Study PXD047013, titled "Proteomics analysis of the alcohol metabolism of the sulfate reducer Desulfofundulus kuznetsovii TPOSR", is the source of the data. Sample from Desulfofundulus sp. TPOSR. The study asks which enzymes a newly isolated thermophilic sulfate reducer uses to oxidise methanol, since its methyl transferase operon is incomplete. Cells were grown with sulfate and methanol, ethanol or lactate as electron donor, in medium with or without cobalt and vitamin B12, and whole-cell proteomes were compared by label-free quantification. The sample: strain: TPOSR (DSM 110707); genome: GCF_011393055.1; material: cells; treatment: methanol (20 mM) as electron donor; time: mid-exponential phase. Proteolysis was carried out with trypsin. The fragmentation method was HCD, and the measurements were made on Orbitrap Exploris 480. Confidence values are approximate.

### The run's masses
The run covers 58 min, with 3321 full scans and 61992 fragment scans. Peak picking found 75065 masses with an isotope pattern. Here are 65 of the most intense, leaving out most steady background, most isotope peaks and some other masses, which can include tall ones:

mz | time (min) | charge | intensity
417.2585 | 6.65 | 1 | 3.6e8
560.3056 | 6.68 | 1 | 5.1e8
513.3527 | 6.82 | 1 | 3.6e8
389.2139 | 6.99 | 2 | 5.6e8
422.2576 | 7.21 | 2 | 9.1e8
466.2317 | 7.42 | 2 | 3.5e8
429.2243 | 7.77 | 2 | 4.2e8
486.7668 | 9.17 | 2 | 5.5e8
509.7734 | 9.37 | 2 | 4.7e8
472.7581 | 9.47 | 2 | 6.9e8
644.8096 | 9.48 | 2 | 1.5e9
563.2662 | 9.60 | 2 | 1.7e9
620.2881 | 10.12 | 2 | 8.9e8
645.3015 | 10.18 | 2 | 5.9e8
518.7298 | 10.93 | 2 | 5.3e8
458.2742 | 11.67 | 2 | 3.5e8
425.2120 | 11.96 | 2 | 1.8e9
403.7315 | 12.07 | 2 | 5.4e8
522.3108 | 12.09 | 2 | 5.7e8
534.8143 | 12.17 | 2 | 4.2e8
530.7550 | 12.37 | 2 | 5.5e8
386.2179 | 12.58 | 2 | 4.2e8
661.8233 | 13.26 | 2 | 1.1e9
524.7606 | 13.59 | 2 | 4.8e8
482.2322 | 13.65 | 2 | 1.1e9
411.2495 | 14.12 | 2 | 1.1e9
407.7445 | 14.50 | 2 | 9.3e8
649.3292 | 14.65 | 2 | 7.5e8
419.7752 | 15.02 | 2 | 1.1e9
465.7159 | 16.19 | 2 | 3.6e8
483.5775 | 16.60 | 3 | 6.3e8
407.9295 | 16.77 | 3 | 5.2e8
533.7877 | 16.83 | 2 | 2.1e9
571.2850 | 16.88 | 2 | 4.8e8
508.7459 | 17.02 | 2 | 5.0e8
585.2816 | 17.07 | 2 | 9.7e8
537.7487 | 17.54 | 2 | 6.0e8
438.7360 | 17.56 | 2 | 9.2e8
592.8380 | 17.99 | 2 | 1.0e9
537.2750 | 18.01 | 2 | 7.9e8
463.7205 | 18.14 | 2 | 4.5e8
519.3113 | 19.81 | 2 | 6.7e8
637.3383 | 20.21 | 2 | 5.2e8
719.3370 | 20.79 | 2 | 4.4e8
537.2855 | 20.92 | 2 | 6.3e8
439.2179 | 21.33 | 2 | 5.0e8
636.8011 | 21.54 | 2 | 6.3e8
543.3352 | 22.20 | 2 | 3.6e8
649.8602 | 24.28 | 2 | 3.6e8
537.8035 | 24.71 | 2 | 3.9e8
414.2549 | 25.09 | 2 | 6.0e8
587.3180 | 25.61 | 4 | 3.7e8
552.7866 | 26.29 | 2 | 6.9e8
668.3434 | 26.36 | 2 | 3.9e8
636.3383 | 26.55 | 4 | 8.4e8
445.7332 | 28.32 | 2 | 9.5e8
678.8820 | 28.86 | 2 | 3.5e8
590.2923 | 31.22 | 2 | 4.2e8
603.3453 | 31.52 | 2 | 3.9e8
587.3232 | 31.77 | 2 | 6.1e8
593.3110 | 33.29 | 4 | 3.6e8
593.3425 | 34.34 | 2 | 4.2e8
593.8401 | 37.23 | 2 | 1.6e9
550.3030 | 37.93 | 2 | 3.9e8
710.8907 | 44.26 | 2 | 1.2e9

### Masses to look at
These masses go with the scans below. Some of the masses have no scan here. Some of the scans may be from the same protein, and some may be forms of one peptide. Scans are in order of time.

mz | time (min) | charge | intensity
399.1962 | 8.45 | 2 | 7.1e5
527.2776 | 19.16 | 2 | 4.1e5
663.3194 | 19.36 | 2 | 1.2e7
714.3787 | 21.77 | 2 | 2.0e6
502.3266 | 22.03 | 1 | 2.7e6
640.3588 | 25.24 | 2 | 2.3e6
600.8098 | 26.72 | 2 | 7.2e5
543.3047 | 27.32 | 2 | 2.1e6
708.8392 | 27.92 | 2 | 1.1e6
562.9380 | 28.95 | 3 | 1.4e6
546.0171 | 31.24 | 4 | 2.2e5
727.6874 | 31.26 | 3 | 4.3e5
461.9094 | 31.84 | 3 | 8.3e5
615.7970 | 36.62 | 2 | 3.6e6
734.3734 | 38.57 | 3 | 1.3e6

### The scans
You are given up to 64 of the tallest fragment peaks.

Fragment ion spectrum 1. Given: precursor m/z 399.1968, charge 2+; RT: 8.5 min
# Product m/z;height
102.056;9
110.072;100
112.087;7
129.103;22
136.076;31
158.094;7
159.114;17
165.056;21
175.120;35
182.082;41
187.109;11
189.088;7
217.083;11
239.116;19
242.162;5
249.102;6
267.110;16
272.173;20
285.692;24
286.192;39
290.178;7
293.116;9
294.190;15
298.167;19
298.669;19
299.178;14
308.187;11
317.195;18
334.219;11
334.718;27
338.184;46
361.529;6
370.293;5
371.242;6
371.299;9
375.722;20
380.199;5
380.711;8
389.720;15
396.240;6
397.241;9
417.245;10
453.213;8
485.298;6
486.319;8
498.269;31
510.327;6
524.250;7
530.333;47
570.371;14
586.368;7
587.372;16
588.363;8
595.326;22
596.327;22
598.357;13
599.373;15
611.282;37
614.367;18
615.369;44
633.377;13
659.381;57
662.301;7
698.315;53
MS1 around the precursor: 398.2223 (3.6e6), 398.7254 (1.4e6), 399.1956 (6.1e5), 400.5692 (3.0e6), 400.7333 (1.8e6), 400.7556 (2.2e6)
Call: VSSADYR
Conf.: very high
Also possible: n/a
Source protein: Isoleucine--tRNA ligase (ileS, A0A1M6CHS0, Desulfofundulus thermosubterraneus)
Interpreted peaks: immonium R-NH3 (112.087), immonium Y (136.076), y1-NH3 (158.094), a2 (159.114), y1 (175.120), b2 (187.109), y2 (338.184), y3 (453.213), y4 (524.250), y5 (611.282), y6 (698.315)

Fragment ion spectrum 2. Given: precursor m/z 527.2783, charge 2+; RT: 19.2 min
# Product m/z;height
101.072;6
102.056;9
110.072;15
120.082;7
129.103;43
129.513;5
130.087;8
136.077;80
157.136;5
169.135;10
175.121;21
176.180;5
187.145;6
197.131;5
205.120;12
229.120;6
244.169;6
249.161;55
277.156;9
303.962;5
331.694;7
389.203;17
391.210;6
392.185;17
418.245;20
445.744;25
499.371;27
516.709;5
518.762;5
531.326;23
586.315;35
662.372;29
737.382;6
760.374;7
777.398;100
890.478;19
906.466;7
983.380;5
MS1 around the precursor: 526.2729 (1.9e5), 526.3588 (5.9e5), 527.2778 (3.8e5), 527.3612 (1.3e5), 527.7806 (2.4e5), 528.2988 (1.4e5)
Call: YLDMIKDR
Conf.: very high
Also possible: n/a
Source protein: Isoleucine--tRNA ligase (ileS, A0A1M6CHS0, Desulfofundulus thermosubterraneus)
Interpreted peaks: immonium Y (136.077), y1 (175.121), internal-LD (229.120), a2 (249.161), b2 (277.156), y5 2+ (331.694), y6 2+ (389.203), b3 (392.185), y3 (418.245), y7 2+ (445.744), precursor-NH3 2+ (518.762), y4 (531.326), y5 (662.372), y6-NH3 (760.374), y6 (777.398), y7 (890.478)

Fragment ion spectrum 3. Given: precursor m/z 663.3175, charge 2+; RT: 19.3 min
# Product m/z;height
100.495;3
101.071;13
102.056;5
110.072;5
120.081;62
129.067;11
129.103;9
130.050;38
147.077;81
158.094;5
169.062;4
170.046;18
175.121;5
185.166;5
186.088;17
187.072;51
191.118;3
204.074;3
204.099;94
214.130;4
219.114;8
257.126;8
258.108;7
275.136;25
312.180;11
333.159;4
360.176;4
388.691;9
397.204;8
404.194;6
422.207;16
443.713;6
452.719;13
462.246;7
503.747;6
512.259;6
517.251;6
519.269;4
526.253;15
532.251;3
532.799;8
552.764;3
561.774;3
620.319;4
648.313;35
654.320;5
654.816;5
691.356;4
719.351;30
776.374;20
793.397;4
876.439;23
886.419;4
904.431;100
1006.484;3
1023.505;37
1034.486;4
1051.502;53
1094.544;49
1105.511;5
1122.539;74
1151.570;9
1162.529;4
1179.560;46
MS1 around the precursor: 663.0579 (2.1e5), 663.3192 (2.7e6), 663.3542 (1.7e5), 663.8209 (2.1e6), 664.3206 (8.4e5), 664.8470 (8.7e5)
Call: GRFTGEAGQFAGQ
Conf.: very high
Also possible: n/a
Source protein: Isoleucine--tRNA ligase (ileS, A0A1M6CHS0, Desulfofundulus thermosubterraneus)
Interpreted peaks: immonium Q (101.071), immonium E (102.056), immonium F (120.081), y1-H2O (129.067), y1-NH3 (130.050), y1 (147.077), y2-H2O (186.088), y2-NH3 (187.072), internal-FA-CO (191.118), y2 (204.099), b2 (214.130), internal-FA (219.114), y3-H2O (257.126), y3-NH3 (258.108), y3 (275.136), internal-GQF (333.159), b7 2+ (360.176), b8 2+ (388.691), y4-H2O (404.194), y4 (422.207), b9-H2O 2+ (443.713), b9 2+ (452.719), b4 (462.246), b10-H2O 2+ (517.251), b5 (519.269), b10 2+ (526.253), b11-H2O 2+ (552.764), b11 2+ (561.774), a6 (620.319), b6 (648.313), a7 (691.356), b7 (719.351), b8 (776.374), a9 (876.439), b9-H2O (886.419), b9 (904.431), a10 (1023.505), b10 (1051.502), a11 (1094.544), b11-NH3 (1105.511), b11 (1122.539), a12 (1151.570), b12-NH3 (1162.529), b12 (1179.560)

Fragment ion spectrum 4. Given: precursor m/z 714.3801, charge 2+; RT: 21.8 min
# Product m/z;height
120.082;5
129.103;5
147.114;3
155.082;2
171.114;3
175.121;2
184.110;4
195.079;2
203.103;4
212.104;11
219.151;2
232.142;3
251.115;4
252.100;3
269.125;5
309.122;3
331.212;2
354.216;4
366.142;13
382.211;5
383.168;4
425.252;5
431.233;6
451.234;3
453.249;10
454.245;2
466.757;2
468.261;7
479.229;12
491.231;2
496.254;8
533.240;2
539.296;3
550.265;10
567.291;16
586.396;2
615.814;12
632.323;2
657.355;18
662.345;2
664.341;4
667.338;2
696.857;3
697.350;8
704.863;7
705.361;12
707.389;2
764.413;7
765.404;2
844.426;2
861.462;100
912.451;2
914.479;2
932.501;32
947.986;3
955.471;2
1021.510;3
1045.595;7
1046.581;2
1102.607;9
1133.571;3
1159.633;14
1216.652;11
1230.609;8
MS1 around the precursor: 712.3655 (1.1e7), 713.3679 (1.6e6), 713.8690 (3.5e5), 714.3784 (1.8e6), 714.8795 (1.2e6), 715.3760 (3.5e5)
Call: NPGGGLAPGGGYVVGR
Conf.: very high
Also possible: n/a
Source protein: Cystathionine beta-lyase family protein involved in aluminum resistance (SAMN02745219_00443, A0A1M6BM43, Desulfofundulus thermosubterraneus)
Interpreted peaks: internal-PG (155.082), internal-GL (171.114), y1 (175.121), a2 (184.110), b2-NH3 (195.079), b2 (212.104), y2 (232.142), b3-H2O (251.115), b3-NH3 (252.100), b3 (269.125), b4-NH3 (309.122), y3 (331.212), b5-NH3 (366.142), internal-PGGGL (382.211), b5 (383.168), y9 2+ (431.233), internal-PGGGLA (453.249), y10 2+ (466.757), a6 (468.261), b6-NH3 (479.229), b6 (496.254), a7 (539.296), b7-NH3 (550.265), b7 (567.291), y15 2+ (657.355), b8 (664.341), y7 (707.389), y8 (764.413), y9-NH3 (844.426), y9 (861.462), y10 (932.501), y11 (1045.595), y12 (1102.607), y13 (1159.633), y14 (1216.652)

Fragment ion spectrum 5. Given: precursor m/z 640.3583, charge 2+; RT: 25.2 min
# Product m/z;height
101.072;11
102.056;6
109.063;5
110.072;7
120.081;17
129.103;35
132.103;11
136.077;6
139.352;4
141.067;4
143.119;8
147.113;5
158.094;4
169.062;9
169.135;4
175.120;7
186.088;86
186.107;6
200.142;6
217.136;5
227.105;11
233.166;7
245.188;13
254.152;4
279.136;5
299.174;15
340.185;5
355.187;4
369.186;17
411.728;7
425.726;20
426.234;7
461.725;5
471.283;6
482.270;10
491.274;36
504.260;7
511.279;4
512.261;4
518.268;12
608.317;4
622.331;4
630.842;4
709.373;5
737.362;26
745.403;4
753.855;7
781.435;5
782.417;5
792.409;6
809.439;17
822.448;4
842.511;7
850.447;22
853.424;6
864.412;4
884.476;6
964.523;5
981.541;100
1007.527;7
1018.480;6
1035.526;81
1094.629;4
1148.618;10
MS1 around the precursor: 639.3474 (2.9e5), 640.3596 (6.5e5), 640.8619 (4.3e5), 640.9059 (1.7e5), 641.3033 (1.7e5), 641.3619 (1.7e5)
Call: ANLPQREPEIL
Conf.: very high
Also possible: n/a
Source protein: Isoleucine--tRNA ligase (ileS, A0A1M6CHS0, Desulfofundulus thermosubterraneus)
Interpreted peaks: immonium Q (101.072), immonium E (102.056), y1 (132.103), a2 (158.094), b2-NH3 (169.062), b2 (186.088), internal-EP (227.105), y2 (245.188), b3 (299.174), y4 (471.283), y8-H2O 2+ (482.270), y8 2+ (491.274), b9 2+ (518.268), internal-PQREP (608.317), internal-PQREPE (737.362), a7 (781.435), b7-NH3 (792.409), b7 (809.439), y7 (884.476), y8-NH3 (964.523), y8 (981.541), b9 (1035.526), y9 (1094.629), b10 (1148.618)

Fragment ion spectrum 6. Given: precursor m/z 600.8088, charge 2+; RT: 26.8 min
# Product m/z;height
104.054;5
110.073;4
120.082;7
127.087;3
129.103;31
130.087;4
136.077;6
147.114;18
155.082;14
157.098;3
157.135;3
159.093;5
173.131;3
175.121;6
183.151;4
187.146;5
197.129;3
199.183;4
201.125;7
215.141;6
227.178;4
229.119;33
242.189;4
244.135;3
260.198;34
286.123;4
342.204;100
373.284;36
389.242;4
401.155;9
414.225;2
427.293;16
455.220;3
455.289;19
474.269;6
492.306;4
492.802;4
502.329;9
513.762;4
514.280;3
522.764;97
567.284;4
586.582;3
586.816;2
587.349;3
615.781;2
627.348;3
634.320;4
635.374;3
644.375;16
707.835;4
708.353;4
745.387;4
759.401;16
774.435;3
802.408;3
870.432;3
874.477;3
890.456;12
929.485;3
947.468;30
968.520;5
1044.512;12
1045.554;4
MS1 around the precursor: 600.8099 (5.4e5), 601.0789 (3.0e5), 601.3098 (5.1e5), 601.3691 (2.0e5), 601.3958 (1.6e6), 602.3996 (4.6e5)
Call: GVPGMDGLEVAR
Conf.: very high
Also possible: n/a
Source protein: Stage 0 sporulation protein A homolog (SAMN02745219_02633, A0A1M6JKL3, Desulfofundulus thermosubterraneus)
Interpreted peaks: immonium M (104.054), a2 (129.103), b2 (157.098), y1 (175.121), internal-PGM (286.123), internal-LEV (342.204), y4 (474.269), y10-H2O 2+ (513.762), y10 2+ (522.764), y5 (587.349), y6-NH3 (627.348), y6 (644.375), y7 (759.401), y8 (890.456), y9 (947.468), y10 (1044.512)

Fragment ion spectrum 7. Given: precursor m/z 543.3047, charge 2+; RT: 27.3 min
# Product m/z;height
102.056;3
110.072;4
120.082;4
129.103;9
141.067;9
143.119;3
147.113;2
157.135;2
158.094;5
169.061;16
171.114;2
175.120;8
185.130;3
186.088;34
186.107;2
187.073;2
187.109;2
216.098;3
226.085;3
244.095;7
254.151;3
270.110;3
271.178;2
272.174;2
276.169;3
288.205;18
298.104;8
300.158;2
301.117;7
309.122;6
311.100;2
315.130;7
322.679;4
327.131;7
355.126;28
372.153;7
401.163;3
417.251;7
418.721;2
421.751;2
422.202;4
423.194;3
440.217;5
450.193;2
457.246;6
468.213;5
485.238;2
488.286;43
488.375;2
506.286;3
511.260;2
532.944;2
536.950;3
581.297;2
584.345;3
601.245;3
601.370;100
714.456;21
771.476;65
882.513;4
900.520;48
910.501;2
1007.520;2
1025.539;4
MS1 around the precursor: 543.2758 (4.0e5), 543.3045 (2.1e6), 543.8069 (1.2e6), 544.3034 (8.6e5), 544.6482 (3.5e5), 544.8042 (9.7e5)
Call: ANEGIIAELR
Conf.: very high
Also possible: n/a
Source protein: Isoleucine--tRNA ligase (ileS, A0A1M6CHS0, Desulfofundulus thermosubterraneus)
Interpreted peaks: immonium E (102.056), internal-GI-CO (143.119), internal-IA-CO (157.135), a2 (158.094), b2-NH3 (169.061), internal-GI (171.114), y1 (175.120), internal-IA (185.130), b2 (186.088), internal-EG (187.073), internal-NE-CO (216.098), internal-NE-H2O (226.085), internal-NE (244.095), y2-NH3 (271.178), y2 (288.205), b3-NH3 (298.104), internal-EGI (300.158), internal-NEG (301.117), b3 (315.130), b4-NH3 (355.126), b4 (372.153), y3 (417.251), a5 (457.246), b5-NH3 (468.213), b5 (485.238), y4 (488.286), b6-NH3 (581.297), y5-NH3 (584.345), y5 (601.370), y6 (714.456), y7 (771.476), y8-H2O (882.513), y8 (900.520)

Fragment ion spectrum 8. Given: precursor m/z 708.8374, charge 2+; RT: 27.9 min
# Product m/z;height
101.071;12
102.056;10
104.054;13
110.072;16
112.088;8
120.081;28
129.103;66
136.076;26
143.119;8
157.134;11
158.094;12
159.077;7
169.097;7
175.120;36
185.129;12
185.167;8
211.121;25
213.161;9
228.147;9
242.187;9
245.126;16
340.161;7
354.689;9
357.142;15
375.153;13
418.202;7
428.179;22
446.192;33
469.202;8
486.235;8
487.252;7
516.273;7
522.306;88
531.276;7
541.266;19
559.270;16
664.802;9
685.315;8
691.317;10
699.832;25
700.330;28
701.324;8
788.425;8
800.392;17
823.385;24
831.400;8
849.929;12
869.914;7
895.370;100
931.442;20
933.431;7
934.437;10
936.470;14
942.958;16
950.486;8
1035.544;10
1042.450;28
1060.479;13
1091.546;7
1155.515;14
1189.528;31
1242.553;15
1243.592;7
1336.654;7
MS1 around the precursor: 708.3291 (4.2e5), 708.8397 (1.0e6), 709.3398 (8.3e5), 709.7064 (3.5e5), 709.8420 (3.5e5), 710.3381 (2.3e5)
Call: AREEMYDFLSR
Conf.: very high
Also possible: n/a
Source protein: Isoleucine--tRNA ligase (ileS, A0A1M6CHS0, Desulfofundulus thermosubterraneus)
Interpreted peaks: immonium E (102.056), immonium M (104.054), immonium R-NH3 (112.088), immonium F (120.081), immonium Y (136.076), y1-NH3 (158.094), y1 (175.120), b2-NH3 (211.121), b2 (228.147), y2-NH3 (245.126), b3-NH3 (340.161), b4-NH3 (469.202), b4 (486.235), y4 (522.306), y10-NH3 2+ (664.802), precursor-H2O 2+ (699.832), precursor-NH3 2+ (700.330), y6 (800.392), b7 (895.370), y7 (931.442), b8 (1042.450), y8 (1060.479), b9 (1155.515), y9 (1189.528), b10 (1242.553)

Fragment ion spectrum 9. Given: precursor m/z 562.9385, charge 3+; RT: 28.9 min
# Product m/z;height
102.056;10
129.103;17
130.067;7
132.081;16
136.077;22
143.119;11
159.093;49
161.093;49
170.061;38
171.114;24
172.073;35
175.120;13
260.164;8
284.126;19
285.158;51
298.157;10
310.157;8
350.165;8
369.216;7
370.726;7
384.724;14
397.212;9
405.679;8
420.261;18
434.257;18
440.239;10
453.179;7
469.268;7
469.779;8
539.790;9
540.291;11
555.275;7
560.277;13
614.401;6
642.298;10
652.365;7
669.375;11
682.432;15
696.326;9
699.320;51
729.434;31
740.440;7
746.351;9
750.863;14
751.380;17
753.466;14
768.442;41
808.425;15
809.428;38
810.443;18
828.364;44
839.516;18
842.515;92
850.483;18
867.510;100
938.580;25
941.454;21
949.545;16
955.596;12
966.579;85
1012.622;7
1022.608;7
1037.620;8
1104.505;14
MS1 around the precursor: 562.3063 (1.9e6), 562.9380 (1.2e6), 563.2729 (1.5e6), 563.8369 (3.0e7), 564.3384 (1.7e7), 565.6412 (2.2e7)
Call: WPADLYLEGSDQHR
Conf.: very high
Also possible: n/a
Source protein: Isoleucine--tRNA ligase (ileS, A0A1M6CHS0, Desulfofundulus thermosubterraneus)
Interpreted peaks: immonium E (102.056), immonium Y (136.077), immonium W (159.093), y1 (175.120), internal-PAD (284.126), y6 2+ (350.165), internal-PADL (397.212), y7-H2O 2+ (405.679), y3 (440.239), internal-PADLY (560.277), y5 (642.298), y6 (699.320), b6 (746.351), y13 2+ (750.863), y7 (828.364), y8 (941.454), y9 (1104.505)

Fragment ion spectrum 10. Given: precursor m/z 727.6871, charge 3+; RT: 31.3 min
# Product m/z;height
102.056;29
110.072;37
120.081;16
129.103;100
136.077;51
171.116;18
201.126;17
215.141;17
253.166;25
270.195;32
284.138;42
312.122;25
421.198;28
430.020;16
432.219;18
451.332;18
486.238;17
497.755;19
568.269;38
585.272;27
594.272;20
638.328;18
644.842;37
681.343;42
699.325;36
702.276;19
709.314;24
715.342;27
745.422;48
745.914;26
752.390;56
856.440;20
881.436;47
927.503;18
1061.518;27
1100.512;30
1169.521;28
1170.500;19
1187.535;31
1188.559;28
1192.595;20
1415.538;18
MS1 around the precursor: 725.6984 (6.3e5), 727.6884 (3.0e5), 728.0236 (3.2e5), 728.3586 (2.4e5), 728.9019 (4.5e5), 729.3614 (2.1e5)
Call: LRPPGGYDDESLEAIFHHQ
Conf.: very high
Also possible: n/a
Source protein: Hyperosmotically inducible protein (SAMN02745219_02319, A0A1M6IH66, Desulfofundulus thermosubterraneus)
Interpreted peaks: immonium E (102.056), immonium H (110.072), immonium F (120.081), immonium Y (136.077), internal-SL (201.126), b2-NH3 (253.166), b2 (270.195), y2 (284.138), y3 (421.198), y7-H2O 2+ (432.219), b9 2+ (486.238), y4 (568.269), b11-H2O 2+ (585.272), b11 2+ (594.272), b13 2+ (715.342), y6 (752.390), b8 (856.440), y7 (881.436), b10 (1100.512), b11 (1187.535), y10-H2O (1192.595)

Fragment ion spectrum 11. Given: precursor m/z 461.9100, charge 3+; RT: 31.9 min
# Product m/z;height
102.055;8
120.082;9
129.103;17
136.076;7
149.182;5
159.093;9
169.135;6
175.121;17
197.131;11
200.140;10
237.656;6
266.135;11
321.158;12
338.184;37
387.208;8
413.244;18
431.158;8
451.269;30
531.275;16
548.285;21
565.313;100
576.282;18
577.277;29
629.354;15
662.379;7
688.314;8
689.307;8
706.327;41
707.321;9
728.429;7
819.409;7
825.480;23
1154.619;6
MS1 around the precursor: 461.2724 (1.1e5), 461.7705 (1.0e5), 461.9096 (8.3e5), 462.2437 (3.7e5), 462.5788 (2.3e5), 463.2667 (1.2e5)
Call: KFWDEINIYR
Conf.: very high
Also possible: n/a
Source protein: Isoleucine--tRNA ligase (ileS, A0A1M6CHS0, Desulfofundulus thermosubterraneus)
Interpreted peaks: immonium E (102.055), immonium F (120.082), immonium Y (136.076), immonium W (159.093), y1 (175.121), y2-NH3 (321.158), y2 (338.184), internal-WDE (431.158), y3 (451.269), y4-NH3 (548.285), y4 (565.313), b4 (577.277), b5-H2O (688.314), b5 (706.327), b6 (819.409)

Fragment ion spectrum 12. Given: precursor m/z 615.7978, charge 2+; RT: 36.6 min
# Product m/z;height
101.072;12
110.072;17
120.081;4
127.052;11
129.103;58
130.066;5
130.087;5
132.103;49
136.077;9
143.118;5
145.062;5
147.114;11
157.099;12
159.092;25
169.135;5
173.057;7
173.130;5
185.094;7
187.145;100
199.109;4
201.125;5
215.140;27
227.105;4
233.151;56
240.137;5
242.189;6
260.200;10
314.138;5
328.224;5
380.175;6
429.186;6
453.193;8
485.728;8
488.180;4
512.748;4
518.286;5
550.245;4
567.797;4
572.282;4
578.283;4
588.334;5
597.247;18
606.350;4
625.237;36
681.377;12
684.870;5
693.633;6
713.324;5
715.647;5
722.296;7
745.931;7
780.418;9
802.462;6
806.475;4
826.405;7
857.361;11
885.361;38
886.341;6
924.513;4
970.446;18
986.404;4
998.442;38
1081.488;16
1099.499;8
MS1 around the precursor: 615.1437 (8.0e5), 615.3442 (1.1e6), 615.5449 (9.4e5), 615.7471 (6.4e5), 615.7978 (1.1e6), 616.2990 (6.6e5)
Call: GDWEHPYLTL
Conf.: very high
Also possible: n/a
Source protein: Isoleucine--tRNA ligase (ileS, A0A1M6CHS0, Desulfofundulus thermosubterraneus)
Interpreted peaks: immonium H (110.072), y1 (132.103), immonium Y (136.077), a2 (145.062), immonium W (159.092), b2 (173.057), y2-H2O (215.140), y2 (233.151), y3-H2O (328.224), internal-WEH (453.193), b4 (488.180), b9 2+ (550.245), y9-H2O 2+ (578.283), y5-H2O (588.334), a5 (597.247), y5 (606.350), b5 (625.237), b6 (722.296), a7 (857.361), b7 (885.361), a8 (970.446), b8 (998.442), b9-H2O (1081.488), b9 (1099.499)

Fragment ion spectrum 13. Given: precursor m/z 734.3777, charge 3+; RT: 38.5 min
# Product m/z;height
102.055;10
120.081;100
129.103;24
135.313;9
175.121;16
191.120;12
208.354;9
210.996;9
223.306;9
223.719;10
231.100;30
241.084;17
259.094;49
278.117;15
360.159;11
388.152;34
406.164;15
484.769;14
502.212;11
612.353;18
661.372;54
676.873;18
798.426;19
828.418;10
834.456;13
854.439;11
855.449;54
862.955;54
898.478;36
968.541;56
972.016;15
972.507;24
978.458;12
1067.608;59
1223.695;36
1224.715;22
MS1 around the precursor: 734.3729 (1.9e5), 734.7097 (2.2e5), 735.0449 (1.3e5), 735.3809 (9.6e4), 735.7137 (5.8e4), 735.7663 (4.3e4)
Call: EEFAGSDLEGVVLGHPFIER
Conf.: high
Also possible: n/a
Source protein: Isoleucine--tRNA ligase (ileS, A0A1M6CHS0, Desulfofundulus thermosubterraneus)
Interpreted peaks: a1 (102.055), immonium F (120.081), y1 (175.121), a2 (231.100), b2-H2O (241.084), b2 (259.094), b3-H2O (388.152), b3 (406.164), y8 2+ (484.769), y11 2+ (612.353), y5 (661.372), y12 2+ (676.873), y6 (798.426), y15 2+ (834.456), y16-NH3 2+ (854.439), y7 (855.449), y16 2+ (862.955), y17 2+ (898.478), y8 (968.541), y18 2+ (972.016), y9 (1067.608), y11 (1223.695)

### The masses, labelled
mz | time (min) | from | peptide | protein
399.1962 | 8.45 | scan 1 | VSSADYR | ileS
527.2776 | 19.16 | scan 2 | YLDMIKDR | ileS
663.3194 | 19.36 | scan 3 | GRFTGEAGQFAGQ | ileS
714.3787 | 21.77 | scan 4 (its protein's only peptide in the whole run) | NPGGGLAPGGGYVVGR | Cystathionine beta-lyase family protein involved in aluminum resistance (A0A1M6BM43) (rests on one peptide)
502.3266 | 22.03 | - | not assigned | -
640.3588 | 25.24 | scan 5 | ANLPQREPEIL | ileS
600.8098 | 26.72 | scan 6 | GVPGMDGLEVAR | Stage 0 sporulation protein A homolog (A0A1M6JKL3)
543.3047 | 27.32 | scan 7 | ANEGIIAELR | ileS
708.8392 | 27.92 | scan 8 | AREEMYDFLSR | ileS
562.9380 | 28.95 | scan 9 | WPADLYLEGSDQHR | ileS
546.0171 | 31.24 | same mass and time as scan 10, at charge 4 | LRPPGGYDDESLEAIFHHQ | Hyperosmotically inducible protein (A0A1M6IH66)
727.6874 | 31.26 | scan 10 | LRPPGGYDDESLEAIFHHQ | Hyperosmotically inducible protein (A0A1M6IH66)
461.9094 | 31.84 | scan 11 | KFWDEINIYR | ileS
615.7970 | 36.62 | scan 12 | GDWEHPYLTL | ileS
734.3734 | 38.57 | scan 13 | EEFAGSDLEGVVLGHPFIER | ileS

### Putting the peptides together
- Scans 1, 2, 3, 5, 7, 8, 9, 11, 12 and 13: 10 peptides of Isoleucine--tRNA ligase (ileS, A0A1M6CHS0, Desulfofundulus thermosubterraneus). These scans cover residues 18-38, 147-156, 285-304, 352-364, 369-378, 550-563, 625-631, 722-729 and 839-849 of its 931 residues.